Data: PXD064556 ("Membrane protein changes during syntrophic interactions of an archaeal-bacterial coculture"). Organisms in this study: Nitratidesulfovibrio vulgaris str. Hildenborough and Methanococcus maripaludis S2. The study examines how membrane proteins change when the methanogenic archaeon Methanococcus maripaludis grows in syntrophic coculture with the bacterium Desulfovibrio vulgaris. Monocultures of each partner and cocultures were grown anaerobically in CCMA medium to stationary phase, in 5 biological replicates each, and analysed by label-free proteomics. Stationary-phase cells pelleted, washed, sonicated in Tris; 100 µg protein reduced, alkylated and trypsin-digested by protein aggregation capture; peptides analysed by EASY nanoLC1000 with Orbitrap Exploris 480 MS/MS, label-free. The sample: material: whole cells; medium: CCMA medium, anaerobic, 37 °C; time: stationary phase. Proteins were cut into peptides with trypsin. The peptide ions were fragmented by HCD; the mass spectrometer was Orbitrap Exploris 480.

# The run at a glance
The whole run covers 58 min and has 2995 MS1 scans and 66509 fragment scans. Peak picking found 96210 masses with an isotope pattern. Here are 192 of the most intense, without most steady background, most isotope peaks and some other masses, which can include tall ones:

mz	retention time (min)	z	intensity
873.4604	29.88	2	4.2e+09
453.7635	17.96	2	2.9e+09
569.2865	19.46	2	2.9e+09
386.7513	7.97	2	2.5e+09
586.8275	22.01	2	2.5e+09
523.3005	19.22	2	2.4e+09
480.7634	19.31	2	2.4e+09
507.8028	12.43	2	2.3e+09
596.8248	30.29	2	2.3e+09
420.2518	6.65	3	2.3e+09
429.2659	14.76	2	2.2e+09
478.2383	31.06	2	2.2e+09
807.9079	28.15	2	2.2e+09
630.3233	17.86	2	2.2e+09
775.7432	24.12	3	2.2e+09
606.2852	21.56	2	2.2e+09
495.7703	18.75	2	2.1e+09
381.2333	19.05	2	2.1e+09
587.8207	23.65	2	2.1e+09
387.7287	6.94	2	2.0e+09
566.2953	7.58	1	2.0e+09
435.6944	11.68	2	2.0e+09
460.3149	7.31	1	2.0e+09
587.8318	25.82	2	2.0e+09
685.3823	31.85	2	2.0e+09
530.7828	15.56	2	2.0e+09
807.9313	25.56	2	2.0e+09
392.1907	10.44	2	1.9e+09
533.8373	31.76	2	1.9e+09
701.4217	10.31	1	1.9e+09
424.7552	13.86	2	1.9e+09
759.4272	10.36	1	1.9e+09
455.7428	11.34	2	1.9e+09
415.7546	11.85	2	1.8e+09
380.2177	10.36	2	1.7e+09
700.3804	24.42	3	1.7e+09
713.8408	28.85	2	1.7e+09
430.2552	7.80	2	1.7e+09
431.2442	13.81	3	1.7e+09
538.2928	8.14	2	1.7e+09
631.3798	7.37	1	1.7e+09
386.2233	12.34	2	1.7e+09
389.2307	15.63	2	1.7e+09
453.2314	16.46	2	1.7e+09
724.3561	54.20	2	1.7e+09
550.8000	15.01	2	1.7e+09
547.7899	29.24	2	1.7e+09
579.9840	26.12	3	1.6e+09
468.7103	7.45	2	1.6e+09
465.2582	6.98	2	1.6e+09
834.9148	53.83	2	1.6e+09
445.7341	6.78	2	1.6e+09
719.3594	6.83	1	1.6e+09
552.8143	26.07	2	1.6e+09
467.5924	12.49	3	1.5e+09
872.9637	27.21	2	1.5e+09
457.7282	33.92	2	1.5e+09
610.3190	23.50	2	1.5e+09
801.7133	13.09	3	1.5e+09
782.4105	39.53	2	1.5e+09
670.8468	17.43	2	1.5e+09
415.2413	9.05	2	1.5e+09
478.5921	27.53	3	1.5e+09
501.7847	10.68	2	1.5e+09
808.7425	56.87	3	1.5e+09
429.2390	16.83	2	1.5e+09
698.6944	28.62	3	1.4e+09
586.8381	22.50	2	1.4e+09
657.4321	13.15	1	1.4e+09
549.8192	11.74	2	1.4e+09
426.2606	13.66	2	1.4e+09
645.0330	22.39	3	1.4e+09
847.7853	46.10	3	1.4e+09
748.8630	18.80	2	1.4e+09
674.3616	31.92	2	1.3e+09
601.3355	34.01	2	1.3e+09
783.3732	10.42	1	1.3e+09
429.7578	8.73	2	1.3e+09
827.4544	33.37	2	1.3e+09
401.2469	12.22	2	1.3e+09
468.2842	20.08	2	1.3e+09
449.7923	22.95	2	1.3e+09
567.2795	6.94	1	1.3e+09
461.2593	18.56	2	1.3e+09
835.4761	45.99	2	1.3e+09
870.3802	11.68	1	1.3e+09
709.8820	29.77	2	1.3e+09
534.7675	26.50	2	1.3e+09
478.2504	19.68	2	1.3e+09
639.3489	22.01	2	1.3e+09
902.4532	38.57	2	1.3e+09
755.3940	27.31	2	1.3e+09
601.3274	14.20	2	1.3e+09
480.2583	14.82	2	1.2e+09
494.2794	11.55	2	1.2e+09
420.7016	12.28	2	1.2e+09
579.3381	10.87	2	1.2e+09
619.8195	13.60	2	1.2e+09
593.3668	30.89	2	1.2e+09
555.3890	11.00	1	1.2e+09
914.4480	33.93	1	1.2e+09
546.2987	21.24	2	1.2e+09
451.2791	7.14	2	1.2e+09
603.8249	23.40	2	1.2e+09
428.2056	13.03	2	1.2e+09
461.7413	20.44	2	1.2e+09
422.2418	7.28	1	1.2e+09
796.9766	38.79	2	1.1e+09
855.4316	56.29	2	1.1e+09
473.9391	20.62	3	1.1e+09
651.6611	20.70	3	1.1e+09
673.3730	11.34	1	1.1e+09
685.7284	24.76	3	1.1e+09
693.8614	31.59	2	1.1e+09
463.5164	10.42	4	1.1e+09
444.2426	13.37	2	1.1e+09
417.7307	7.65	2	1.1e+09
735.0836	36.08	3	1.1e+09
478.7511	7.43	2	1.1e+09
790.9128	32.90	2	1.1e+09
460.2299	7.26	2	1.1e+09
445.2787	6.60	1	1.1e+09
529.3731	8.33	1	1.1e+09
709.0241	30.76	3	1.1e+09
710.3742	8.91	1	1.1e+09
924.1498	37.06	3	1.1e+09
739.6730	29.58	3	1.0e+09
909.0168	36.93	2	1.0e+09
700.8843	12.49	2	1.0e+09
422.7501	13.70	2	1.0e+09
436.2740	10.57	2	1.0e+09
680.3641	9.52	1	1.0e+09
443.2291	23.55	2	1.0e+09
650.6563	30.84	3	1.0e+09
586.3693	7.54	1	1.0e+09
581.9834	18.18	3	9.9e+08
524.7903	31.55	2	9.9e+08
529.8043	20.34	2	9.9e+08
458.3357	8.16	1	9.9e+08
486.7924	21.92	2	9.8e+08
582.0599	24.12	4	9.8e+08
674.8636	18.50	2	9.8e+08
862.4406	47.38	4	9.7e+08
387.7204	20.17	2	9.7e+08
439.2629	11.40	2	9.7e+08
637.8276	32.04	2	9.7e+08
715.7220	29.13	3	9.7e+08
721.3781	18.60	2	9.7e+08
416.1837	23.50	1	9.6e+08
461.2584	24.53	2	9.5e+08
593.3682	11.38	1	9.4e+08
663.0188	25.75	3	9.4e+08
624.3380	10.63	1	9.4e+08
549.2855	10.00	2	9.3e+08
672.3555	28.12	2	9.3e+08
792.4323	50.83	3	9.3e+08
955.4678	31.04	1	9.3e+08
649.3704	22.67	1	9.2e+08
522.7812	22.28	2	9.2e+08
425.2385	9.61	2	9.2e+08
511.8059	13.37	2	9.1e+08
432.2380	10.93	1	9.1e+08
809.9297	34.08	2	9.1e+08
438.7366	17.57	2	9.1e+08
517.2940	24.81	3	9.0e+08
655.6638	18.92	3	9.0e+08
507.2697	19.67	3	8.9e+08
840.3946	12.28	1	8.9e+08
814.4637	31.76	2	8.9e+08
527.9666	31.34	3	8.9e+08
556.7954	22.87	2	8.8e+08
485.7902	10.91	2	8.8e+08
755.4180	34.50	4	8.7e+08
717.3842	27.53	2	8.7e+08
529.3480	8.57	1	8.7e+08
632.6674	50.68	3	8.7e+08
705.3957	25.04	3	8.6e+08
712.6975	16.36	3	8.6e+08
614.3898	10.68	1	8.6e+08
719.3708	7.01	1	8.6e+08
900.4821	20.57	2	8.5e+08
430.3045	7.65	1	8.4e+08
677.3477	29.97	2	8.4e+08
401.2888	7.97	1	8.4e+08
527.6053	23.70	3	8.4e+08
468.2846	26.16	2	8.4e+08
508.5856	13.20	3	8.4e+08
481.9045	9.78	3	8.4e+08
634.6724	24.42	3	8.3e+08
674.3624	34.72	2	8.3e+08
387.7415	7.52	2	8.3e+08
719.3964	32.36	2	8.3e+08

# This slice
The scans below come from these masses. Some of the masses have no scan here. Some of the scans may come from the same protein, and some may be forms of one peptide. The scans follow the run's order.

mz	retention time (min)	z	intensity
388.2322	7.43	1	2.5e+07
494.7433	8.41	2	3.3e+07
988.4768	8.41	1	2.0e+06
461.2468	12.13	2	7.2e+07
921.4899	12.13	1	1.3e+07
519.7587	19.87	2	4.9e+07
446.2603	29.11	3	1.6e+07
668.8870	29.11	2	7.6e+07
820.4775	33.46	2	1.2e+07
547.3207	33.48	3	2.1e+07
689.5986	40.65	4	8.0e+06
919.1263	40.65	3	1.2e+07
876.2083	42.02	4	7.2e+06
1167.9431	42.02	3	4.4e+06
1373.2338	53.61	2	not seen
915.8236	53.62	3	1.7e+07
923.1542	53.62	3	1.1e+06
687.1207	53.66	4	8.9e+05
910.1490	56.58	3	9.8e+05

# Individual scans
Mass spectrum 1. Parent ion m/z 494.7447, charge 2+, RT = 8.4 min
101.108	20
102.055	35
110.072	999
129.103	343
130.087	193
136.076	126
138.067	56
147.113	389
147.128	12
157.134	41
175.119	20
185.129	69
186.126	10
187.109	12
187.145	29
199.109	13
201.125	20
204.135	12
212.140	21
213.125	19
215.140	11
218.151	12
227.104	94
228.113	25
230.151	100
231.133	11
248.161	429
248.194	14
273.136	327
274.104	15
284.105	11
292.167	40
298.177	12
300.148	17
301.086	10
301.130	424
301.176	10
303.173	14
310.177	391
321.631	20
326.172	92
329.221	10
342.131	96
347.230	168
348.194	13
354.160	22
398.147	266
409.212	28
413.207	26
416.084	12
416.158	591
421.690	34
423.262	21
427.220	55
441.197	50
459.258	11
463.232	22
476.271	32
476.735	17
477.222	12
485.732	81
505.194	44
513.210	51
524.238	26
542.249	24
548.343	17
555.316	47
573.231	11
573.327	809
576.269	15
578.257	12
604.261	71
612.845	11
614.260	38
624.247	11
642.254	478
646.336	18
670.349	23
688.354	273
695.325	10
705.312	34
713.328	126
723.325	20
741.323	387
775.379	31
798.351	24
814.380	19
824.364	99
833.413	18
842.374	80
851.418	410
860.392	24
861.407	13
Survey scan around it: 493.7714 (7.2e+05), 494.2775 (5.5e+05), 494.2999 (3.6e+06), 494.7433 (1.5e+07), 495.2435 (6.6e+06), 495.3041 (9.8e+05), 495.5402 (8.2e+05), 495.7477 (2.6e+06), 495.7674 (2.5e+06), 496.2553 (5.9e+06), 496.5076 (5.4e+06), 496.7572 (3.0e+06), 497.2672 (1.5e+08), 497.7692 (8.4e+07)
Identified fragments: 147.113 -> y1 | 248.161 -> y2 | 347.230 -> y3 | 476.271 -> y4 | 573.327 -> y5 | 688.354 -> y6 | 851.418 -> y7 | 301.130 -> b2 | 416.158 -> b3 | 513.210 -> b4 | 642.254 -> b5 | 321.631 -> b5^2 | 741.323 -> b6 | 842.374 -> b7 | 421.690 -> b7^2 | 129.103 -> y1-H2O | 130.087 -> y1-NH3 | 230.151 -> y2-H2O | 231.133 -> y2-NH3 | 329.221 -> y3-H2O | 555.316 -> y5-H2O | 670.349 -> y6-H2O | 833.413 -> y7-H2O | 398.147 -> b3-H2O | 624.247 -> b5-H2O | 824.364 -> b7-H2O | 273.136 -> a2 | 614.260 -> a5 | 713.328 -> a6 | 814.380 -> a7 | 485.732 -> prec-H2O^2 | 199.109 -> int. PE-CO | 201.125 -> int. VT | 227.104 -> int. PE | 326.172 -> int. PEV | 342.131 -> int. DPE | 427.220 -> int. PEVT | 441.197 -> int. DPEV | 505.194 -> int. YDPE | 101.108 -> Imm-K | 102.055 -> Imm-E | 110.072 -> Imm-H | 136.076 -> Imm-Y
First choice: HYDPEVTK (prob. 99%)
Protein: endopeptidase La (DVU_1472, Q72C12, Nitratidesulfovibrio vulgaris)

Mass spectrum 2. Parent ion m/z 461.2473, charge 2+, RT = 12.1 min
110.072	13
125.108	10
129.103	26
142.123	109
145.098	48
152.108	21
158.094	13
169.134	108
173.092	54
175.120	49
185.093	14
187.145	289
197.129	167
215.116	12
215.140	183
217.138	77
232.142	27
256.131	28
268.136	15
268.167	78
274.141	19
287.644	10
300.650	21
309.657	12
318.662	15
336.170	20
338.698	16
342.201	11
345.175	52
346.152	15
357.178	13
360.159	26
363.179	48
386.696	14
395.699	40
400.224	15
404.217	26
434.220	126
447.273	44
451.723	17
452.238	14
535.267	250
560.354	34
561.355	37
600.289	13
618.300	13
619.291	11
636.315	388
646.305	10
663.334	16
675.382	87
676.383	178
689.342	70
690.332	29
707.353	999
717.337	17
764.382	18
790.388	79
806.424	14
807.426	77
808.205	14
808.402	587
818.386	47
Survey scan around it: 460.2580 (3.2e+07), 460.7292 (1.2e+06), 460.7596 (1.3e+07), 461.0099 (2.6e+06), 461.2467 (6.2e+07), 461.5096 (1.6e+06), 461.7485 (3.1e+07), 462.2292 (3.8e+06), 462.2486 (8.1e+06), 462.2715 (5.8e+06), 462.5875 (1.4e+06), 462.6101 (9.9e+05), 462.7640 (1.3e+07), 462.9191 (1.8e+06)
Identified fragments: 175.120 -> y1 | 232.142 -> y2 | 363.179 -> y3 | 434.220 -> y4 | 535.267 -> y5 | 268.136 -> y5^2 | 636.315 -> y6 | 318.662 -> y6^2 | 707.353 -> y7 | 808.402 -> y8 | 215.140 -> b2 | 158.094 -> y1-NH3 | 215.116 -> y2-NH3 | 346.152 -> y3-NH3 | 618.300 -> y6-H2O | 619.291 -> y6-NH3 | 309.657 -> y6-H2O^2 | 689.342 -> y7-H2O | 690.332 -> y7-NH3 | 345.175 -> y7-H2O^2 | 790.388 -> y8-H2O | 395.699 -> y8-H2O^2 | 197.129 -> b2-H2O | 268.167 -> b3-H2O | 187.145 -> a2 | 452.238 -> prec-H2O^2 | 145.098 -> int. TA-CO | 173.092 -> int. TA | 256.131 -> int. TAT-H2O | 274.141 -> int. TAT
First choice: ITATTAMGR (prob. 99%)
Protein: endopeptidase La (DVU_1472, Q72C12, Nitratidesulfovibrio vulgaris)
Likely co-fragmented peptide: LMDISGKR (2+), giving 360.159 -> b3 | 560.354 -> y5 | 675.382 -> y6 | 806.424 -> y7

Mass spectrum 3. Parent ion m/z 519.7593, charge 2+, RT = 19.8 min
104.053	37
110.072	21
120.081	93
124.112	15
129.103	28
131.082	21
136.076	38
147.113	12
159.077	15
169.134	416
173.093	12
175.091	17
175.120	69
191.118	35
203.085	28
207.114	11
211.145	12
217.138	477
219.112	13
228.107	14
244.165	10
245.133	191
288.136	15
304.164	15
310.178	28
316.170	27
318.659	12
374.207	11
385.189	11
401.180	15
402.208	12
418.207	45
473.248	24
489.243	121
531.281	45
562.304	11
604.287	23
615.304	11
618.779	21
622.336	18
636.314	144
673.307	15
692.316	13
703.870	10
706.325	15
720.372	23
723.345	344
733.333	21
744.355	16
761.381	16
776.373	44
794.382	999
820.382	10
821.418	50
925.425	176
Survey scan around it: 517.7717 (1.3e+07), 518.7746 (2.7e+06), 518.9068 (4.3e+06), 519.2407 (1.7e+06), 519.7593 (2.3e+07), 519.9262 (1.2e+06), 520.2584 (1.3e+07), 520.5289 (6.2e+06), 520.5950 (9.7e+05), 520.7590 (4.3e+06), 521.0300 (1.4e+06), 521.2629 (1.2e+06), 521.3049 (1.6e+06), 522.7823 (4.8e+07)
Identified fragments: 175.120 -> y1 | 304.164 -> y2 | 418.207 -> y3 | 489.243 -> y4 | 636.314 -> y5 | 318.659 -> y5^2 | 723.345 -> y6 | 794.382 -> y7 | 925.425 -> y8 | 245.133 -> b2 | 316.170 -> b3 | 401.180 -> y3-NH3 | 706.325 -> y6-NH3 | 776.373 -> y7-H2O | 385.189 -> b4-H2O | 217.138 -> a2 | 131.082 -> int. AS-CO | 159.077 -> int. AS | 175.091 -> int. MA-CO | 191.118 -> int. FA-CO | 203.085 -> int. MA | 219.112 -> int. FA | 104.053 -> Imm-M | 120.081 -> Imm-F
First choice: LMASFANER (prob. 99%)
Protein: endopeptidase La (DVU_1472, Q72C12, Nitratidesulfovibrio vulgaris)

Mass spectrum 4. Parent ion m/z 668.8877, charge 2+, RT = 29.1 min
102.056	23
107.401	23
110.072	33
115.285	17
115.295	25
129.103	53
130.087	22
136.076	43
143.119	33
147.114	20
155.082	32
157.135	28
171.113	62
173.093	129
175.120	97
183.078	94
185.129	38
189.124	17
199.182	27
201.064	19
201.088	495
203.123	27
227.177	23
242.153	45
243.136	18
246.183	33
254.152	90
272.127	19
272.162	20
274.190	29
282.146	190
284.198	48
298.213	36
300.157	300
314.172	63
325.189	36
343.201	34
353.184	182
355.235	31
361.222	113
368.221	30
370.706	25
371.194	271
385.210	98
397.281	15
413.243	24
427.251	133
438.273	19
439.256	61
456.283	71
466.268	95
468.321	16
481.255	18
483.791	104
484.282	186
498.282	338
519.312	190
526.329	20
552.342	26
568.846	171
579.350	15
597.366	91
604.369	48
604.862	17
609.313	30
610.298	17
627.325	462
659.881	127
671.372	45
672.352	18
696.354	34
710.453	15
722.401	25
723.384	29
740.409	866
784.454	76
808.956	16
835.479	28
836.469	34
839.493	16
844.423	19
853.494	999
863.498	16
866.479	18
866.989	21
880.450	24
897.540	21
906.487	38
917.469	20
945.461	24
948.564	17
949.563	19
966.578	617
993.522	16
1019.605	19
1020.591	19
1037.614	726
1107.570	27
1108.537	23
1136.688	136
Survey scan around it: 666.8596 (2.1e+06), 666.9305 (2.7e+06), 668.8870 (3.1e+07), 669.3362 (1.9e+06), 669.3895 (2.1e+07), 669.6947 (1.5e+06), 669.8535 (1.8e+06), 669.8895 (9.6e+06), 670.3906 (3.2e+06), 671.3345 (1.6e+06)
Identified fragments: 175.120 -> y1 | 274.190 -> y2 | 361.222 -> y3 | 498.282 -> y4 | 627.325 -> y5 | 740.409 -> y6 | 370.706 -> y6^2 | 853.494 -> y7 | 427.251 -> y7^2 | 966.578 -> y8 | 483.791 -> y8^2 | 1037.614 -> y9 | 519.312 -> y9^2 | 1136.688 -> y10 | 568.846 -> y10^2 | 604.369 -> y11^2 | 201.088 -> b2 | 300.157 -> b3 | 371.194 -> b4 | 484.282 -> b5 | 597.366 -> b6 | 710.453 -> b7 | 839.493 -> b8 | 481.255 -> y4-NH3 | 609.313 -> y5-H2O | 610.298 -> y5-NH3 | 722.401 -> y6-H2O | 723.384 -> y6-NH3 | 835.479 -> y7-H2O | 836.469 -> y7-NH3 | 948.564 -> y8-H2O | 1019.605 -> y9-H2O | 1020.591 -> y9-NH3 | 183.078 -> b2-H2O | 282.146 -> b3-H2O | 353.184 -> b4-H2O | 466.268 -> b5-H2O | 579.350 -> b6-H2O | 102.056 -> a1 | 173.093 -> a2 | 272.162 -> a3 | 343.201 -> a4 | 456.283 -> a5 | 659.881 -> prec-H2O^2 | 143.119 -> int. AV-CO | 157.135 -> int. AL-CO | 171.113 -> int. AV | 185.129 -> int. AL | 199.182 -> int. LL-CO | 227.177 -> int. LL | 242.153 -> int. AVA | 243.136 -> int. LE | 284.198 -> int. VAL | 298.213 -> int. ALL | 355.235 -> int. AVAL | 397.281 -> int. VALL | 110.072 -> Imm-H | 949.563 -> y8-H2O+i
First choice: EAVALLLEHSVR (prob. 99%)
Protein: endopeptidase La (DVU_1472, Q72C12, Nitratidesulfovibrio vulgaris)

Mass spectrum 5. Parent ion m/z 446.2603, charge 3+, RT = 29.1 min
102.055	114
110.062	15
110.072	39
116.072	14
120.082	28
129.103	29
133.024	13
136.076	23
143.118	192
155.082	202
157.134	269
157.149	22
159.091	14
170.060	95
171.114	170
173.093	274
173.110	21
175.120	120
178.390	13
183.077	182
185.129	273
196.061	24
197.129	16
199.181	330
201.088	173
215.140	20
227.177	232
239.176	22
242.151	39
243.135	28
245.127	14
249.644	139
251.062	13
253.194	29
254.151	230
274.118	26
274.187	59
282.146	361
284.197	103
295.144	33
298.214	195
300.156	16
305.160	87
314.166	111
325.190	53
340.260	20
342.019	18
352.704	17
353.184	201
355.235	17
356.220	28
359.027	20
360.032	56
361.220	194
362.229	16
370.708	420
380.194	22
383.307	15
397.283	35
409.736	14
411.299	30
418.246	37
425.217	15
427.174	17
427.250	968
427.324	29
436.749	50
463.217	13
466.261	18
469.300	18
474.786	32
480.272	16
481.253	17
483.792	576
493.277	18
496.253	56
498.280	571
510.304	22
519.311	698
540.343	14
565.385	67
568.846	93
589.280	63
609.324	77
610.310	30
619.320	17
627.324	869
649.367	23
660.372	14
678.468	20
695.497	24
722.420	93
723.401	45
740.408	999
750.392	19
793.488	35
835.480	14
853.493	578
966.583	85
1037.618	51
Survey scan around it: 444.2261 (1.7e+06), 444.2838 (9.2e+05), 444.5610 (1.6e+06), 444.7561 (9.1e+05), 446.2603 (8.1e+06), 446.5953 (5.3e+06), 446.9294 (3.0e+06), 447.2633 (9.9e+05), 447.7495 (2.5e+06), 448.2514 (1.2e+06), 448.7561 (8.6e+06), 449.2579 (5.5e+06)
Same neutral mass as scan 4, in a different charge state and at about the same time. Recurring here: that scan's y6^2, y7, y7^2, y8, y8^2, y9, y9^2 and y10^2.
Identified fragments: 175.120 -> y1 | 274.187 -> y2 | 361.220 -> y3 | 498.280 -> y4 | 249.644 -> y4^2 | 627.324 -> y5 | 314.166 -> y5^2 | 740.408 -> y6 | 370.708 -> y6^2 | 853.493 -> y7 | 427.250 -> y7^2 | 966.583 -> y8 | 483.792 -> y8^2 | 1037.618 -> y9 | 519.311 -> y9^2 | 568.846 -> y10^2 | 201.088 -> b2 | 300.156 -> b3 | 480.272 -> y4-H2O | 481.253 -> y4-NH3 | 305.160 -> y5-H2O^2 | 835.480 -> y7-H2O | 418.246 -> y7-H2O^2 | 474.786 -> y8-H2O^2 | 510.304 -> y9-H2O^2 | 183.077 -> b2-H2O | 282.146 -> b3-H2O | 353.184 -> b4-H2O | 102.055 -> a1 | 173.093 -> a2 | 143.118 -> int. AV-CO | 157.134 -> int. AL-CO | 171.114 -> int. AV | 185.129 -> int. AL | 199.181 -> int. LL-CO | 215.140 -> int. LE-CO | 227.177 -> int. LL | 242.151 -> int. AVA | 243.135 -> int. LE | 284.197 -> int. VAL | 298.214 -> int. ALL | 340.260 -> int. LLL | 355.235 -> int. AVAL | 356.220 -> int. LLE | 380.194 -> int. LEH | 397.283 -> int. VALL | 411.299 -> int. ALLL | 493.277 -> int. LLEH | 110.072 -> Imm-H
First choice: EAVALLLEHSVR (prob. 99%)
Protein: endopeptidase La (DVU_1472, Q72C12, Nitratidesulfovibrio vulgaris)

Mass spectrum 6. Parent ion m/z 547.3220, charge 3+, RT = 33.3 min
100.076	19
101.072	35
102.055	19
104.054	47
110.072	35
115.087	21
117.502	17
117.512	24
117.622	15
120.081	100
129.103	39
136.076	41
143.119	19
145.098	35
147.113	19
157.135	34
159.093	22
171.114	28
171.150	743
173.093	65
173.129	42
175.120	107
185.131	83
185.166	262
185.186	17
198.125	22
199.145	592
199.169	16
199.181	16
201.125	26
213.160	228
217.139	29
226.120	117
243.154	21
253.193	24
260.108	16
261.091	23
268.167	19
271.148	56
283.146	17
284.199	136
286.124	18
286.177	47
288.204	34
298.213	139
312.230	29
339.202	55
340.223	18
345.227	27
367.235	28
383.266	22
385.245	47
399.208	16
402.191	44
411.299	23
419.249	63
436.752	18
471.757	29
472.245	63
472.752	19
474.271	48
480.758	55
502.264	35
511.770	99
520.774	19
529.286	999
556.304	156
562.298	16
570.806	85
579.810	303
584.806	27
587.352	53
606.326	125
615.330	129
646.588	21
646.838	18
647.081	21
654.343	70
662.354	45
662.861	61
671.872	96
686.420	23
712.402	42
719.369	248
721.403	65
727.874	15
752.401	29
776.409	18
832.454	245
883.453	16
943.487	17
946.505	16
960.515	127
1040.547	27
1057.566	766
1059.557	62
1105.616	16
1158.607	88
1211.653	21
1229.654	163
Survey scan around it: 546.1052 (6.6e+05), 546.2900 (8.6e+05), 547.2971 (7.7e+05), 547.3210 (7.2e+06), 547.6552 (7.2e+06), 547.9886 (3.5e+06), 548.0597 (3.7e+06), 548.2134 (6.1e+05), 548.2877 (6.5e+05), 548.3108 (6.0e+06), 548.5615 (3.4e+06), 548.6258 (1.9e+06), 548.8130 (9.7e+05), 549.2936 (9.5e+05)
Identified fragments: 175.120 -> y1 | 288.204 -> y2 | 419.249 -> y3 | 556.304 -> y4 | 719.369 -> y5 | 832.454 -> y6 | 960.515 -> y7 | 480.758 -> y7^2 | 1057.566 -> y8 | 529.286 -> y8^2 | 1158.607 -> y9 | 579.810 -> y9^2 | 1229.654 -> y10 | 615.330 -> y10^2 | 671.872 -> y11^2 | 721.403 -> y12^2 | 199.145 -> b2 | 298.213 -> b3 | 411.299 -> b4 | 943.487 -> y7-NH3 | 472.245 -> y7-NH3^2 | 1040.547 -> y8-NH3 | 520.774 -> y8-NH3^2 | 570.806 -> y9-H2O^2 | 606.326 -> y10-H2O^2 | 662.861 -> y11-H2O^2 | 712.402 -> y12-H2O^2 | 171.150 -> a2 | 145.098 -> int. AT-CO | 157.135 -> int. LA-CO | 173.093 -> int. AT | 185.131 -> int. LA | 185.166 -> int. VL-CO | 198.125 -> int. PQ-CO | 213.160 -> int. VL | 226.120 -> int. PQ | 268.167 -> int. LAT-H2O | 284.199 -> int. VLA | 286.177 -> int. LAT | 312.230 -> int. VVL | 339.202 -> int. PQL | 383.266 -> int. VVLA | 385.245 -> int. VLAT | 101.072 -> Imm-Q | 104.054 -> Imm-M | 110.072 -> Imm-H | 136.076 -> Imm-Y
First choice: VVVLATPQLYHMLR (prob. 99%)
Protein: endopeptidase La (DVU_1472, Q72C12, Nitratidesulfovibrio vulgaris)

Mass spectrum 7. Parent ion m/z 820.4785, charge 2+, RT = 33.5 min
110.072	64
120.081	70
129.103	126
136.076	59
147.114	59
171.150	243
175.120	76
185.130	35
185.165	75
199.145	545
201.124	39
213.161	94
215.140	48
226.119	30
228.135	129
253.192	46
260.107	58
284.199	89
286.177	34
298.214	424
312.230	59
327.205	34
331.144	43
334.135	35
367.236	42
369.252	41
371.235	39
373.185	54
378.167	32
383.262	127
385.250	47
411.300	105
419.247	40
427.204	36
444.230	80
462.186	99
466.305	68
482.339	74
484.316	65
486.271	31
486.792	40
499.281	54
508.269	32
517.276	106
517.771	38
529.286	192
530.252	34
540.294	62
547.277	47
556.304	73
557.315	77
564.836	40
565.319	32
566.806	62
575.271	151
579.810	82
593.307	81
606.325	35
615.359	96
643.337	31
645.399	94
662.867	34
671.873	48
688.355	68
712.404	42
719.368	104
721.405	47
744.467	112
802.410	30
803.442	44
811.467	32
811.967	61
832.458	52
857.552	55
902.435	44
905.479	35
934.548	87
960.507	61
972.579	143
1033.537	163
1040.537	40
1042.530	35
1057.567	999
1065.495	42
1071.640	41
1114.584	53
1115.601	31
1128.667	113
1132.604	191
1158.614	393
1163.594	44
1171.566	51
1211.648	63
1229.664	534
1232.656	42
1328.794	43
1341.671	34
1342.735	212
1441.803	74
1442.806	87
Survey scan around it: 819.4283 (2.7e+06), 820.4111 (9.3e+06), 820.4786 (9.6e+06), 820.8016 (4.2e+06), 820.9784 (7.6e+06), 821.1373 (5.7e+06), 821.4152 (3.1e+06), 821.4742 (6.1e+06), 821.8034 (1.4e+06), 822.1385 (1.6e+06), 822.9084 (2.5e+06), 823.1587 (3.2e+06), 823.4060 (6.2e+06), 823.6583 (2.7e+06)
Same neutral mass as scan 6, in a different charge state and at about the same time. The peaks in common include scan 6's y6, y7, y8, y8^2, y9, y9^2, y11^2 and y12^2.
Identified fragments: 175.120 -> y1 | 419.247 -> y3 | 556.304 -> y4 | 719.368 -> y5 | 832.458 -> y6 | 960.507 -> y7 | 1057.567 -> y8 | 529.286 -> y8^2 | 1158.614 -> y9 | 579.810 -> y9^2 | 1342.735 -> y11 | 671.873 -> y11^2 | 1441.803 -> y12 | 721.405 -> y12^2 | 199.145 -> b2 | 298.214 -> b3 | 411.300 -> b4 | 482.339 -> b5 | 1040.537 -> y8-NH3 | 1211.648 -> y10-H2O | 606.325 -> y10-H2O^2 | 662.867 -> y11-H2O^2 | 712.404 -> y12-H2O^2 | 171.150 -> a2 | 811.467 -> prec-H2O^2 | 811.967 -> prec-NH3^2 | 185.130 -> int. LA | 185.165 -> int. VL-CO | 213.161 -> int. VL | 226.119 -> int. PQ | 284.199 -> int. VLA | 286.177 -> int. LAT | 312.230 -> int. VVL | 110.072 -> Imm-H | 136.076 -> Imm-Y | 1442.806 -> y12+i
First choice: VVVLATPQLYHMLR (prob. 99%)
Protein: endopeptidase La (DVU_1472, Q72C12, Nitratidesulfovibrio vulgaris)
Likely co-fragmented peptide: VQVEHPITEVVTGVDIVKEQIK (3+), giving 147.114 -> y1 | 228.135 -> b2 | 327.205 -> b3 | 593.307 -> b5 | 645.399 -> y5 | 744.467 -> y6 | 803.442 -> b7 | 857.552 -> y7 | 972.579 -> y8 | 1033.537 -> b9 | 1071.640 -> y9 | 1128.667 -> y10 | 1132.604 -> b10

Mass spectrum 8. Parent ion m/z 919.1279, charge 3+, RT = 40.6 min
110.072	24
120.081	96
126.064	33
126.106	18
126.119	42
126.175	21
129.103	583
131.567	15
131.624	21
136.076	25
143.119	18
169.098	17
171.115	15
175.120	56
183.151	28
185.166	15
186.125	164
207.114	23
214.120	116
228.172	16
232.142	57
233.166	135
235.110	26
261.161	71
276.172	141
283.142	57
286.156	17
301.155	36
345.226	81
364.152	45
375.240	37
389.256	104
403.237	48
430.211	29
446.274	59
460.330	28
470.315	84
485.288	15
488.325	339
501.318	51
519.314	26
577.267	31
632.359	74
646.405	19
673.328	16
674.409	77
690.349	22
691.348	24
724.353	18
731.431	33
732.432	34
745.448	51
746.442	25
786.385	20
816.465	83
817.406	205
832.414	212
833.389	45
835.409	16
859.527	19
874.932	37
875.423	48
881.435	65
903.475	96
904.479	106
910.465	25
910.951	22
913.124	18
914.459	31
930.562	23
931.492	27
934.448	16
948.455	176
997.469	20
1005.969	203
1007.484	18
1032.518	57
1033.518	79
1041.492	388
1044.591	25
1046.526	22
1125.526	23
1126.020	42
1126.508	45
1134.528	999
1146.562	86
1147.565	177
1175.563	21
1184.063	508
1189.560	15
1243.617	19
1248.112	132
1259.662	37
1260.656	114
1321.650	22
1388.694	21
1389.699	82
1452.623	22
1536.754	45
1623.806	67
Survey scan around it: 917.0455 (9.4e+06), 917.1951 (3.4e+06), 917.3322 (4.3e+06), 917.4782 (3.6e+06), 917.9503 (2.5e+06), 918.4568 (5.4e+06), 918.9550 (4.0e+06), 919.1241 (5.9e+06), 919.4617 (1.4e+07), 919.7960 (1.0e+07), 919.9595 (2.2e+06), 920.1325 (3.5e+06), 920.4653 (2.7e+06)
Identified fragments: 175.120 -> y1 | 276.172 -> y2 | 375.240 -> y3 | 446.274 -> y4 | 816.465 -> y8 | 931.492 -> y9 | 1046.526 -> y10 | 724.353 -> y13^2 | 817.406 -> y15^2 | 874.932 -> y16^2 | 948.455 -> y17^2 | 1134.528 -> y20^2 | 1184.063 -> y21^2 | 1248.112 -> y22^2 | 832.414 -> y22^3 | 1321.650 -> y23^2 | 881.435 -> y23^3 | 261.161 -> b2 | 389.256 -> b3 | 488.325 -> b4 | 674.409 -> b5 | 745.448 -> b6 | 1005.969 -> b17^2 | 1041.492 -> b18^2 | 914.459 -> y9-NH3 | 1125.526 -> y20-H2O^2 | 1126.020 -> y20-NH3^2 | 1175.563 -> y21-NH3^2 | 186.125 -> b3-H2O^2 | 470.315 -> b4-H2O | 1536.754 -> b13-NH3 | 997.469 -> b17-NH3^2 | 1146.562 -> b20-H2O^2 | 233.166 -> a2 | 460.330 -> a4 | 913.124 -> prec-H2O^3 | 143.119 -> int. AV-CO | 171.115 -> int. AV | 228.172 -> int. KV | 286.156 -> int. VW | 485.288 -> int. KVWA | 120.081 -> Imm-F
First choice: IFKVWADFDSVMNRDDAAVEAVTR (prob. 99%)
Protein: endopeptidase La (DVU_1472, Q72C12, Nitratidesulfovibrio vulgaris)
Likely co-fragmented peptide: NVSFELNEGDVMGVLGR (2+), giving 214.120 -> b2 | 232.142 -> y2 | 301.155 -> b3 | 345.226 -> y3 | 501.318 -> y5 | 577.267 -> b5 | 632.359 -> y6 | 690.349 -> b6 | 731.431 -> y7 | 903.475 -> y9 | 1032.518 -> y10 | 1388.694 -> y13

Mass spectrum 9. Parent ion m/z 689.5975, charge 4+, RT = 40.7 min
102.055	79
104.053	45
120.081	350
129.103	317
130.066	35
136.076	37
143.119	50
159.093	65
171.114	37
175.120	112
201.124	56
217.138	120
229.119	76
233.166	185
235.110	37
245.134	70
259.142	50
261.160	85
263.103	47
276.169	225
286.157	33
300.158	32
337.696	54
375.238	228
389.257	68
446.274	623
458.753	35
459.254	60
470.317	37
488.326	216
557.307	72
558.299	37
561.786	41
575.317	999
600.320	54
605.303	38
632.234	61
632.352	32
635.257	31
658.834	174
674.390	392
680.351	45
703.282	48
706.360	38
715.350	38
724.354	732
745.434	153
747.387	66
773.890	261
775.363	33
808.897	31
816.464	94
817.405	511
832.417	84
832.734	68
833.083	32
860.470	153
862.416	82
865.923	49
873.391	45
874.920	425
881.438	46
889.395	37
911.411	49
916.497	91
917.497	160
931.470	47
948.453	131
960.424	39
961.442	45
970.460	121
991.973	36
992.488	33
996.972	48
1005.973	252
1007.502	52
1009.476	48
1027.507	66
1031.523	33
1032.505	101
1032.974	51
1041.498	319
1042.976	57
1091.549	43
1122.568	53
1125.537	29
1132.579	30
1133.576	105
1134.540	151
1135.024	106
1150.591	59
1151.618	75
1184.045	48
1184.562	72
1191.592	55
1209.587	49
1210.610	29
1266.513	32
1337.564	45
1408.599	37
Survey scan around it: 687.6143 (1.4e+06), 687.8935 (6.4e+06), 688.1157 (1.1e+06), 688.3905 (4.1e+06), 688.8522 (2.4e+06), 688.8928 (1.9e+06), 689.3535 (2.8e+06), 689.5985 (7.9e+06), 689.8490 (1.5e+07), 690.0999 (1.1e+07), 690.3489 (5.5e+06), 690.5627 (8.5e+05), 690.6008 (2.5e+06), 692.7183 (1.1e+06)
The same neutral mass as scan 8, at another charge and at about the same time. Shared peaks include that scan's y13^2, y15^2, y16^2, y17^2, y20^2, y21^2, y22^3 and y23^3.
Identified fragments: 175.120 -> y1 | 276.169 -> y2 | 375.238 -> y3 | 446.274 -> y4 | 575.317 -> y5 | 337.696 -> y6^2 | 816.464 -> y8 | 658.834 -> y12^2 | 724.354 -> y13^2 | 773.890 -> y14^2 | 817.405 -> y15^2 | 874.920 -> y16^2 | 948.453 -> y17^2 | 1134.540 -> y20^2 | 1184.045 -> y21^2 | 832.417 -> y22^3 | 881.438 -> y23^3 | 261.160 -> b2 | 389.257 -> b3 | 488.326 -> b4 | 745.434 -> b6 | 860.470 -> b7 | 1122.568 -> b9 | 561.786 -> b9^2 | 1209.587 -> b10 | 605.303 -> b10^2 | 970.460 -> b16^2 | 1005.973 -> b17^2 | 1041.498 -> b18^2 | 259.142 -> y2-NH3 | 557.307 -> y5-H2O | 715.350 -> y13-H2O^2 | 808.897 -> y15-NH3^2 | 865.923 -> y16-H2O^2 | 470.317 -> b4-H2O | 1191.592 -> b10-H2O | 961.442 -> b16-H2O^2 | 996.972 -> b17-H2O^2 | 1032.974 -> b18-NH3^2 | 233.166 -> a2 | 143.119 -> int. AV-CO | 171.114 -> int. AV | 201.124 -> int. VT | 229.119 -> int. VE | 235.110 -> int. DF-CO | 263.103 -> int. DF | 286.157 -> int. VW | 300.158 -> int. AVE | 102.055 -> Imm-E | 104.053 -> Imm-M | 120.081 -> Imm-F | 159.093 -> Imm-W
First choice: IFKVWADFDSVMNRDDAAVEAVTR (prob. 99%)
Protein: endopeptidase La (DVU_1472, Q72C12, Nitratidesulfovibrio vulgaris)
Likely co-fragmented peptide: MLTDPIADMLTR (2+), giving 245.134 -> b2 | 706.360 -> y6 | 916.497 -> y8 | 1031.523 -> y9 | 1132.579 -> y10

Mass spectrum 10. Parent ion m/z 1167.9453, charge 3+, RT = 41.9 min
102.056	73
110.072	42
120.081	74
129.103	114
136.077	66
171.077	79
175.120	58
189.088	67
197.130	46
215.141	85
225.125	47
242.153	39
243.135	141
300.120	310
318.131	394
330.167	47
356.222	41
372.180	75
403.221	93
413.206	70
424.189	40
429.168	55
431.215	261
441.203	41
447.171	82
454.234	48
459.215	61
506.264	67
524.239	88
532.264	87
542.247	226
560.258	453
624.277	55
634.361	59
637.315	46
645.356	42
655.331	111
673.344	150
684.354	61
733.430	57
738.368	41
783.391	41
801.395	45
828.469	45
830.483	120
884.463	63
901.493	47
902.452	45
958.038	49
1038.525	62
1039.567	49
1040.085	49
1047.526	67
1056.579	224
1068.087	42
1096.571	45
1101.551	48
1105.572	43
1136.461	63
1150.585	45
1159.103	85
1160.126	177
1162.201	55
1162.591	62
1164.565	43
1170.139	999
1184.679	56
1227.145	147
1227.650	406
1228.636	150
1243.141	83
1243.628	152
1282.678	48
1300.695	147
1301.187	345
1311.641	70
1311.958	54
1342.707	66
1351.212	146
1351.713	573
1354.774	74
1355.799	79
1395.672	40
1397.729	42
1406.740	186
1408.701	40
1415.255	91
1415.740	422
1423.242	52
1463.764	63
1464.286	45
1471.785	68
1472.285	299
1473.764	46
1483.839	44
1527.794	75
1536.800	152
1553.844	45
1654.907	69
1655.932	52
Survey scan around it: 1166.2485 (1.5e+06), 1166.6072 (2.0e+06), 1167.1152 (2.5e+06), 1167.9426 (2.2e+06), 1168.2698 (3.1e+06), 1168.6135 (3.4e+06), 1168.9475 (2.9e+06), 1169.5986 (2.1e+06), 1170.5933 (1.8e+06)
Identified fragments: 506.264 -> y4 | 634.361 -> y5 | 733.430 -> y6 | 830.483 -> y7 | 1056.579 -> y9 | 1184.679 -> y10 | 1354.774 -> y12 | 1553.844 -> y14 | 1654.907 -> y15 | 958.038 -> y17^2 | 1039.567 -> y18^2 | 1227.145 -> y21^2 | 1300.695 -> y22^2 | 1351.212 -> y23^2 | 1415.255 -> y24^2 | 1471.785 -> y25^2 | 189.088 -> b2 | 318.131 -> b3 | 431.215 -> b4 | 560.258 -> b5 | 673.344 -> b6 | 801.395 -> b7 | 902.452 -> b8 | 1164.565 -> b10 | 129.103 -> y1-H2O | 1342.707 -> y23-NH3^2 | 1406.740 -> y24-NH3^2 | 1527.794 -> y26-NH3^2 | 171.077 -> b2-H2O | 300.120 -> b3-H2O | 413.206 -> b4-H2O | 542.247 -> b5-H2O | 655.331 -> b6-H2O | 783.391 -> b7-H2O | 403.221 -> a4 | 532.264 -> a5 | 330.167 -> int. SEI | 356.222 -> int. IEI | 372.180 -> int. EIE | 424.189 -> int. PYY | 102.056 -> Imm-E | 120.081 -> Imm-F | 136.077 -> Imm-Y | 1227.650 -> y21^2+i | 1301.187 -> y22^2+i
First choice: TSEIEIQTFDPYYFITAQGLKPEPVKMEVK (prob. 99%)
Protein: endopeptidase La (DVU_1472, Q72C12, Nitratidesulfovibrio vulgaris)

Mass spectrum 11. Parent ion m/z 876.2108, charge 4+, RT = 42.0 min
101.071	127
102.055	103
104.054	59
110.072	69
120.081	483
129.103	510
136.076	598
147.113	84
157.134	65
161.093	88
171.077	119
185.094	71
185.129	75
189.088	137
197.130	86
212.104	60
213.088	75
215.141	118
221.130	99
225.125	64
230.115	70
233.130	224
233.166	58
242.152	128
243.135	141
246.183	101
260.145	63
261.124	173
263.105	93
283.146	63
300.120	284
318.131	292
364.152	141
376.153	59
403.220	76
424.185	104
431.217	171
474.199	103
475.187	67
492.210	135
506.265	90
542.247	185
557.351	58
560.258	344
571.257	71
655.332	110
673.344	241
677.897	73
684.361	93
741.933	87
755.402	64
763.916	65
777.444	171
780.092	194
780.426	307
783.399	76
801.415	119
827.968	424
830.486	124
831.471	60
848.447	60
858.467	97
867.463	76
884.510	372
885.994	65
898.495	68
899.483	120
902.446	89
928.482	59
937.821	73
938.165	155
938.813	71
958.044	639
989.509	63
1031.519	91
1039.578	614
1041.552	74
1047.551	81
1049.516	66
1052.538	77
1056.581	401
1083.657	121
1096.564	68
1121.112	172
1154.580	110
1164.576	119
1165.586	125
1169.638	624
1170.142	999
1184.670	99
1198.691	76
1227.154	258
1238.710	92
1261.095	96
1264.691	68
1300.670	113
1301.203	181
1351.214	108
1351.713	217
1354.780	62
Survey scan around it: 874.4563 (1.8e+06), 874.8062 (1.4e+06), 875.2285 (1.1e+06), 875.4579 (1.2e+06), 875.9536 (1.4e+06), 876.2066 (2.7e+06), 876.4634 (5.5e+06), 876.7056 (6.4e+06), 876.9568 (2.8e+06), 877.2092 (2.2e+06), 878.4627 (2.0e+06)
Same neutral mass as scan 10, in a different charge state and at about the same time. The peaks in common include scan 10's y9, y10, y12, y17^2, y18^2, y21^2, y22^2 and y23^2.
Identified fragments: 147.113 -> y1 | 246.183 -> y2 | 506.265 -> y4 | 830.486 -> y7 | 1056.581 -> y9 | 1184.670 -> y10 | 1354.780 -> y12 | 677.897 -> y12^2 | 741.933 -> y13^2 | 777.444 -> y14^2 | 827.968 -> y15^2 | 884.510 -> y16^2 | 958.044 -> y17^2 | 1039.578 -> y18^2 | 1121.112 -> y19^2 | 1169.638 -> y20^2 | 780.092 -> y20^3 | 1227.154 -> y21^2 | 1300.670 -> y22^2 | 867.463 -> y22^3 | 1351.214 -> y23^2 | 189.088 -> b2 | 318.131 -> b3 | 431.217 -> b4 | 560.258 -> b5 | 673.344 -> b6 | 902.446 -> b8 | 1049.516 -> b9 | 129.103 -> y1-H2O | 171.077 -> b2-H2O | 300.120 -> b3-H2O | 542.247 -> b5-H2O | 655.332 -> b6-H2O | 783.399 -> b7-H2O | 1031.519 -> b9-H2O | 161.093 -> a2 | 403.220 -> a4 | 185.094 -> int. DP-CO | 197.130 -> int. PV | 212.104 -> int. QT-H2O | 213.088 -> int. DP | 215.141 -> int. IT | 225.125 -> int. EI-H2O | 230.115 -> int. QT | 233.130 -> int. PY-CO | 242.152 -> int. IQ | 243.135 -> int. EI | 260.145 -> int. KM | 261.124 -> int. PY | 263.105 -> int. FD | 364.152 -> int. TFD | 376.153 -> int. DPY | 492.210 -> int. QTFD | 571.257 -> int. PYYF | 101.071 -> Imm-Q | 102.055 -> Imm-E | 104.054 -> Imm-M | 120.081 -> Imm-F | 136.076 -> Imm-Y | 780.426 -> y20^3+i | 1170.142 -> y20^2+i | 1351.713 -> y23^2+i
First choice: TSEIEIQTFDPYYFITAQGLKPEPVKMEVK (prob. 99%)
Protein: endopeptidase La (DVU_1472, Q72C12, Nitratidesulfovibrio vulgaris)

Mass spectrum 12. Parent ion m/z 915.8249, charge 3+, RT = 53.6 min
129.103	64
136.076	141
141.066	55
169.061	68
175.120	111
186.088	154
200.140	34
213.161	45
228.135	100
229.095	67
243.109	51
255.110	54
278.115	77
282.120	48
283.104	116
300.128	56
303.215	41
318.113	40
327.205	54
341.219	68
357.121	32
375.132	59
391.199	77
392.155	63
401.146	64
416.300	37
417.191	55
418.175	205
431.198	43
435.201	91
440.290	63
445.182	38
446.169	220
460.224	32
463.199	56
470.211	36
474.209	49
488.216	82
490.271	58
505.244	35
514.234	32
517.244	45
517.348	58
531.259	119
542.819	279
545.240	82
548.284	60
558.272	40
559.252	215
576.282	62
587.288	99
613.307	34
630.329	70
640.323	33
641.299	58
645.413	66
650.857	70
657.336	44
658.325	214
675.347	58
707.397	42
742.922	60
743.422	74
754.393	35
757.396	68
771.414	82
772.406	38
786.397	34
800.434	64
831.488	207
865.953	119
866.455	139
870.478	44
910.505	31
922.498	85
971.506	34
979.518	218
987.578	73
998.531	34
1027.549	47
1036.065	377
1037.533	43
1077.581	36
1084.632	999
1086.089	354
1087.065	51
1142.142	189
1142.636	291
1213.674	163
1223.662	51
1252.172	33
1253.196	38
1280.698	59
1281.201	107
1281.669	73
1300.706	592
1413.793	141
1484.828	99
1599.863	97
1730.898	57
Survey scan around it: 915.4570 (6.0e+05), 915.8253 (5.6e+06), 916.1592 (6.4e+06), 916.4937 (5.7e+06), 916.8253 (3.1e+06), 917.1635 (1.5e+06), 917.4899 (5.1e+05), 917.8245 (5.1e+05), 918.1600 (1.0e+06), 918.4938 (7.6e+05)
Identified fragments: 175.120 -> y1 | 303.215 -> y2 | 416.300 -> y3 | 517.348 -> y4 | 645.413 -> y5 | 831.488 -> y6 | 987.578 -> y8 | 1084.632 -> y9 | 542.819 -> y9^2 | 1213.674 -> y10 | 1300.706 -> y11 | 650.857 -> y11^2 | 1413.793 -> y12 | 707.397 -> y12^2 | 1484.828 -> y13 | 742.922 -> y13^2 | 1599.863 -> y14 | 800.434 -> y14^2 | 1730.898 -> y15 | 865.953 -> y15^2 | 922.498 -> y16^2 | 979.518 -> y17^2 | 1036.065 -> y18^2 | 1142.142 -> y20^2 | 1223.662 -> y21^2 | 1252.172 -> y22^2 | 1280.698 -> y23^2 | 186.088 -> b2 | 243.109 -> b3 | 300.128 -> b4 | 463.199 -> b5 | 576.282 -> b6 | 675.347 -> b7 | 200.140 -> y3-NH3^2 | 1027.549 -> y18-NH3^2 | 169.061 -> b2-NH3 | 282.120 -> b4-H2O | 283.104 -> b4-NH3 | 445.182 -> b5-H2O | 446.169 -> b5-NH3 | 558.272 -> b6-H2O | 559.252 -> b6-NH3 | 657.336 -> b7-H2O | 658.325 -> b7-NH3 | 771.414 -> b8-NH3 | 998.531 -> b10-NH3 | 435.201 -> a5 | 548.284 -> a6 | 213.161 -> int. LV | 228.135 -> int. LN | 229.095 -> int. NGG | 278.115 -> int. GGY | 318.113 -> int. MDA | 327.205 -> int. VLN | 341.219 -> int. LNL | 391.199 -> int. GGYL | 431.198 -> int. LMDA | 440.290 -> int. LVLN | 136.076 -> Imm-Y | 743.422 -> y13^2+i | 866.455 -> y15^2+i | 1142.636 -> y20^2+i | 1281.201 -> y23^2+i
First choice: ANGGYLVLNLMDAISEPGVWQTLKR (prob. 98%)
Protein: endopeptidase La (DVU_1472, Q72C12, Nitratidesulfovibrio vulgaris)

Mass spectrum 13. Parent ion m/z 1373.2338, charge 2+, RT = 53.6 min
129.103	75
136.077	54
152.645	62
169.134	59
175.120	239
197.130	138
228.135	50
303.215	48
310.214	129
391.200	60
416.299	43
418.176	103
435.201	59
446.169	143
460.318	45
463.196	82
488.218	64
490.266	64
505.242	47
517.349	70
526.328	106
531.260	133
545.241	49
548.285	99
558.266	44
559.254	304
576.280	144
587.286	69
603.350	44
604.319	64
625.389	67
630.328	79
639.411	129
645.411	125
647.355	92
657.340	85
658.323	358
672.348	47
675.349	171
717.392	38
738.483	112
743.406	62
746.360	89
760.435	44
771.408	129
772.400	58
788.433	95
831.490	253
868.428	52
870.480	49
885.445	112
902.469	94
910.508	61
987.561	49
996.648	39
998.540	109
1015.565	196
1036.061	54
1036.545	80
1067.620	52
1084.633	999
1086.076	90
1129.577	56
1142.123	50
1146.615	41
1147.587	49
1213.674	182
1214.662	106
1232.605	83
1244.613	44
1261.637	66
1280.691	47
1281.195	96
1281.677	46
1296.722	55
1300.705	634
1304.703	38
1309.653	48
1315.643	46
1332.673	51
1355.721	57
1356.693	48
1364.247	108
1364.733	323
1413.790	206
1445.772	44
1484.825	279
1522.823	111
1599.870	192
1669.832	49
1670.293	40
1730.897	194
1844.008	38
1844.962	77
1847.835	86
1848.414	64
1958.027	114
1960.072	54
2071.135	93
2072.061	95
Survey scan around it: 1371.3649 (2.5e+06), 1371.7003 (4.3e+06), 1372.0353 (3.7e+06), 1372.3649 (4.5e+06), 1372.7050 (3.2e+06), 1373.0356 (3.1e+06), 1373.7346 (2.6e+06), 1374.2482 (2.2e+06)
The same neutral mass as scan 12, at another charge and at about the same time. Shared peaks include that scan's y11, y12, y13, y14, y15, y18^2, y20^2 and y23^2.
Identified fragments: 175.120 -> y1 | 303.215 -> y2 | 416.299 -> y3 | 517.349 -> y4 | 645.411 -> y5 | 831.490 -> y6 | 1084.633 -> y9 | 1213.674 -> y10 | 1300.705 -> y11 | 1413.790 -> y12 | 1484.825 -> y13 | 1599.870 -> y14 | 1730.897 -> y15 | 1958.027 -> y17 | 2071.135 -> y18 | 1036.061 -> y18^2 | 1142.123 -> y20^2 | 1280.691 -> y23^2 | 463.196 -> b5 | 576.280 -> b6 | 675.349 -> b7 | 788.433 -> b8 | 902.469 -> b9 | 1015.565 -> b10 | 1146.615 -> b11 | 1261.637 -> b12 | 1332.673 -> b13 | 1445.772 -> b14 | 1214.662 -> y21-H2O^2 | 446.169 -> b5-NH3 | 558.266 -> b6-H2O | 559.254 -> b6-NH3 | 657.340 -> b7-H2O | 658.323 -> b7-NH3 | 771.408 -> b8-NH3 | 885.445 -> b9-NH3 | 998.540 -> b10-NH3 | 1129.577 -> b11-NH3 | 1244.613 -> b12-NH3 | 1315.643 -> b13-NH3 | 435.201 -> a5 | 548.285 -> a6 | 647.355 -> a7 | 760.435 -> a8 | 987.561 -> a10 | 1364.733 -> prec-NH3^2 | 228.135 -> int. LN | 391.200 -> int. GGYL | 136.077 -> Imm-Y | 1281.195 -> y23^2+i
First choice: ANGGYLVLNLMDAISEPGVWQTLKR (prob. 99%)
Protein: endopeptidase La (DVU_1472, Q72C12, Nitratidesulfovibrio vulgaris)

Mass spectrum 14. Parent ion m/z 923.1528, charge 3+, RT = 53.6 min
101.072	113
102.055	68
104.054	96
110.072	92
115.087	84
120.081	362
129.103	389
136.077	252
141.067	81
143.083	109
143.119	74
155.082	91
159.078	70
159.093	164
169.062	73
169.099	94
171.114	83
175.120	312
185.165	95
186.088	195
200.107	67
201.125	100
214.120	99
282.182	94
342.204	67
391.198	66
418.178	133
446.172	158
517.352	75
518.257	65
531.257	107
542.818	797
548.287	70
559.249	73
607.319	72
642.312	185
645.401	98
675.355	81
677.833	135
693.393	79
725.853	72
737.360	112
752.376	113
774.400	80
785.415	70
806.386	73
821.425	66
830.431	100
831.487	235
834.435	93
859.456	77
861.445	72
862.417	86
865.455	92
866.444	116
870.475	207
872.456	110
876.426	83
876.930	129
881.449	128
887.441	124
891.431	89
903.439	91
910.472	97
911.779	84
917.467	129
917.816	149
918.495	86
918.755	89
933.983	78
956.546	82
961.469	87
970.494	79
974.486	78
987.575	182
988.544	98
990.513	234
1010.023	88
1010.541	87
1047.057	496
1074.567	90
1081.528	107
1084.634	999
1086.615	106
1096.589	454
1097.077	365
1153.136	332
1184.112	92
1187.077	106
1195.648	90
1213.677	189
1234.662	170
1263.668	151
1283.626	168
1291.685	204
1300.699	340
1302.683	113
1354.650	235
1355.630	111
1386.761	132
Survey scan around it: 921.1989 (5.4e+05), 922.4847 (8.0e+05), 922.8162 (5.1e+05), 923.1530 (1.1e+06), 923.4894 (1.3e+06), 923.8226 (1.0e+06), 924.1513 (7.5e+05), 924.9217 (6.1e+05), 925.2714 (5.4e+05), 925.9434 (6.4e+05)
Compared with scan 13, this peptide measures about 21.98 Da heavier. Recurring here: scan 13's b7, y1, y4, y5, y6, y9, y10 and y11. Moved by the same mass, divided by the ion's charge: scan 13's b12 to 1283.626, b13 to 1354.650, y18^2 to 1047.057, y20^2 to 1153.136, y23^2 to 1291.685.
Identified fragments: 175.120 -> y1 | 517.352 -> y4 | 645.401 -> y5 | 831.487 -> y6 | 987.575 -> y8 | 1084.634 -> y9 | 542.818 -> y9^2 | 1213.677 -> y10 | 1300.699 -> y11 | 876.930 -> y15^2 | 990.513 -> y17^2 | 1047.057 -> y18^2 | 1096.589 -> y19^2 | 1153.136 -> y20^2 | 1234.662 -> y21^2 | 1291.685 -> y23^2 | 186.088 -> b2 | 675.355 -> b7 | 1283.626 -> b12 | 1354.650 -> b13 | 1195.648 -> y10-H2O | 169.062 -> b2-NH3 | 446.172 -> b5-NH3 | 559.249 -> b6-NH3 | 917.467 -> prec-NH3^3 | 155.082 -> int. PG | 201.125 -> int. IS | 391.198 -> int. GGYL | 101.072 -> Imm-Q | 102.055 -> Imm-E | 104.054 -> Imm-M | 136.077 -> Imm-Y | 159.093 -> Imm-W
First choice: ANGGYLVLNLMDAISEPGVWQTLKR, carrying a sodium ion in place of a proton (+21.982 Da) at an undetermined site (prob. 90%)
Protein: endopeptidase La (DVU_1472, Q72C12, Nitratidesulfovibrio vulgaris)

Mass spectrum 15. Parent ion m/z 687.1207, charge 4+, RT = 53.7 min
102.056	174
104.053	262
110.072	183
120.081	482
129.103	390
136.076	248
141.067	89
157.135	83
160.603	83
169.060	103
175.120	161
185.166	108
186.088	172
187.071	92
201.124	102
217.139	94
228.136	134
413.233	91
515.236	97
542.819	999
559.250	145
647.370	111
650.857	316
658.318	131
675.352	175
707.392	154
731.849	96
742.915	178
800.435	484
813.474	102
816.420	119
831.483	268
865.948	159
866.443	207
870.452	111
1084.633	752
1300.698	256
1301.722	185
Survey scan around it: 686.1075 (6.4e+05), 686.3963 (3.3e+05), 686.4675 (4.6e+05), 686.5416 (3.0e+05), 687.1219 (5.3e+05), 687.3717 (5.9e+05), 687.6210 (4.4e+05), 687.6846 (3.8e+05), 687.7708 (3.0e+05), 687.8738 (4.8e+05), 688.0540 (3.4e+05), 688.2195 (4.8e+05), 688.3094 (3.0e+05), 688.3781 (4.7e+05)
Same neutral mass as scan 13, at another charge and at about the same time. Shared peaks include scan 13's b7, y1, y6, y9 and y11.
Identified fragments: 175.120 -> y1 | 831.483 -> y6 | 1084.633 -> y9 | 542.819 -> y9^2 | 1300.698 -> y11 | 650.857 -> y11^2 | 707.392 -> y12^2 | 742.915 -> y13^2 | 800.435 -> y14^2 | 865.948 -> y15^2 | 186.088 -> b2 | 675.352 -> b7 | 813.474 -> y6-H2O | 169.060 -> b2-NH3 | 559.250 -> b6-NH3 | 658.318 -> b7-NH3 | 187.071 -> int. DA | 201.124 -> int. IS | 228.136 -> int. LN | 102.056 -> Imm-E | 104.053 -> Imm-M | 136.076 -> Imm-Y | 866.443 -> y15^2+i
First choice: ANGGYLVLNLMDAISEPGVWQTLKR (prob. 90%)
Protein: endopeptidase La (DVU_1472, Q72C12, Nitratidesulfovibrio vulgaris)

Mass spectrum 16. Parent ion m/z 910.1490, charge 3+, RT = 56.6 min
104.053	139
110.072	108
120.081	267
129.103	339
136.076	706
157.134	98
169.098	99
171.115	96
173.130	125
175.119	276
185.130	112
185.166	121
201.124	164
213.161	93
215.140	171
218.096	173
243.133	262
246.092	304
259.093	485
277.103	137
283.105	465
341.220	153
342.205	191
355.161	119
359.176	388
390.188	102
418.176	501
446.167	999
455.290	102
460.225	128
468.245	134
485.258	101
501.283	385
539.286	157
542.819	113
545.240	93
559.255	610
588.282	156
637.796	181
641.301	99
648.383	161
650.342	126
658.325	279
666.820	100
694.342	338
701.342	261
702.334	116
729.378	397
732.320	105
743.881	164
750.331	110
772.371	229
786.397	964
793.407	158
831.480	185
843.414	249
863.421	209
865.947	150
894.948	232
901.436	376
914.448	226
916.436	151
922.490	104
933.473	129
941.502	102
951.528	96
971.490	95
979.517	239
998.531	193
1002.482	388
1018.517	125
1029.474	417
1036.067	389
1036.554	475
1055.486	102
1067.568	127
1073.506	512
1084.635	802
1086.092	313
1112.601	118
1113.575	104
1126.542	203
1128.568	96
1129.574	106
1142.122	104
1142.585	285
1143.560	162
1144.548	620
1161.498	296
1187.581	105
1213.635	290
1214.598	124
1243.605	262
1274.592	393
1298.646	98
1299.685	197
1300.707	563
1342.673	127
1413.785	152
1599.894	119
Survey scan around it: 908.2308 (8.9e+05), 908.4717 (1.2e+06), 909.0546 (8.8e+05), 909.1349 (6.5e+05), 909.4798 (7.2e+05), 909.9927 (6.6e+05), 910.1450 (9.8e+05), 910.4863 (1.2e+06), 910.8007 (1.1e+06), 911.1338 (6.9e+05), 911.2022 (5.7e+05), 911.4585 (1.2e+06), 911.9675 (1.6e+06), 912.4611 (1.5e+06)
Relative to scan 12, this peptide measures about 17.03 Da lighter. The peaks in common include that scan's y9^2, y11, y12, y15^2, y16^2, y17^2, y18^2 and y20^2. Moved by the same mass: that scan's b4 to 283.105, b5 to 446.167, b6 to 559.255, b7 to 658.325.
Identified fragments: 175.119 -> y1 | 831.480 -> y6 | 1084.635 -> y9 | 542.819 -> y9^2 | 1300.707 -> y11 | 1413.785 -> y12 | 865.947 -> y15^2 | 922.490 -> y16^2 | 979.517 -> y17^2 | 1036.067 -> y18^2 | 1142.122 -> y20^2 | 283.105 -> b4 | 446.167 -> b5 | 559.255 -> b6 | 658.325 -> b7 | 998.531 -> b10 | 1129.574 -> b11 | 641.301 -> b7-NH3 | 418.176 -> a5 | 341.220 -> int. LNL | 359.176 -> int. NLM | 104.053 -> Imm-M | 136.076 -> Imm-Y
First choice: AN[Ammonia-loss]GGYLVLNLMDAISEPGVWQTLKR (prob. 70%)
Protein: endopeptidase La (DVU_1472, Q72C12, Nitratidesulfovibrio vulgaris), if the peptide is right

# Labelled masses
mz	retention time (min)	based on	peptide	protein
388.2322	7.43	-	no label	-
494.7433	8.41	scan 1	HYDPEVTK	endopeptidase La (Q72C12)
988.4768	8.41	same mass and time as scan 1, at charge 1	HYDPEVTK	endopeptidase La (Q72C12)
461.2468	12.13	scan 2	ITATTAMGR	endopeptidase La (Q72C12)
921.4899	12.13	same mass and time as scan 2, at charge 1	ITATTAMGR	endopeptidase La (Q72C12)
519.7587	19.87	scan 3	LMASFANER	endopeptidase La (Q72C12)
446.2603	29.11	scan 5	EAVALLLEHSVR	endopeptidase La (Q72C12)
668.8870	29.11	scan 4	EAVALLLEHSVR	endopeptidase La (Q72C12)
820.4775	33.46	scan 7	VVVLATPQLYHMLR	endopeptidase La (Q72C12)
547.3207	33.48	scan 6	VVVLATPQLYHMLR	endopeptidase La (Q72C12)
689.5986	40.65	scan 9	IFKVWADFDSVMNRDDAAVEAVTR	endopeptidase La (Q72C12)
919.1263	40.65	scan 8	IFKVWADFDSVMNRDDAAVEAVTR	endopeptidase La (Q72C12)
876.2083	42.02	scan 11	TSEIEIQTFDPYYFITAQGLKPEPVKMEVK	endopeptidase La (Q72C12)
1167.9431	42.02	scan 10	TSEIEIQTFDPYYFITAQGLKPEPVKMEVK	endopeptidase La (Q72C12)
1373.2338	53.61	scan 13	ANGGYLVLNLMDAISEPGVWQTLKR	endopeptidase La (Q72C12)
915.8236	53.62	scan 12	ANGGYLVLNLMDAISEPGVWQTLKR	endopeptidase La (Q72C12)
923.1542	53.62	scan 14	ANGGYLVLNLMDAISEPGVWQTLKR with a sodium ion in place of a proton (+21.982 Da) (unlocalised)	endopeptidase La (Q72C12)
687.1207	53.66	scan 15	ANGGYLVLNLMDAISEPGVWQTLKR	endopeptidase La (Q72C12)
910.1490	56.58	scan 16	AN[Ammonia-loss]GGYLVLNLMDAISEPGVWQTLKR (uncertain)	endopeptidase La (Q72C12), if the peptide is right

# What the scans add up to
- Scans 1, 2, 3, 4, 5, 6, 7, 8, 9, 10, 11, 12, 13, 14 and 15: 8 peptides of endopeptidase La (DVU_1472, Q72C12, Nitratidesulfovibrio vulgaris). These scans cover residues 374-398, 402-486, 494-505 and 602-610 of its 815 residues. Scan 16 may belong here too.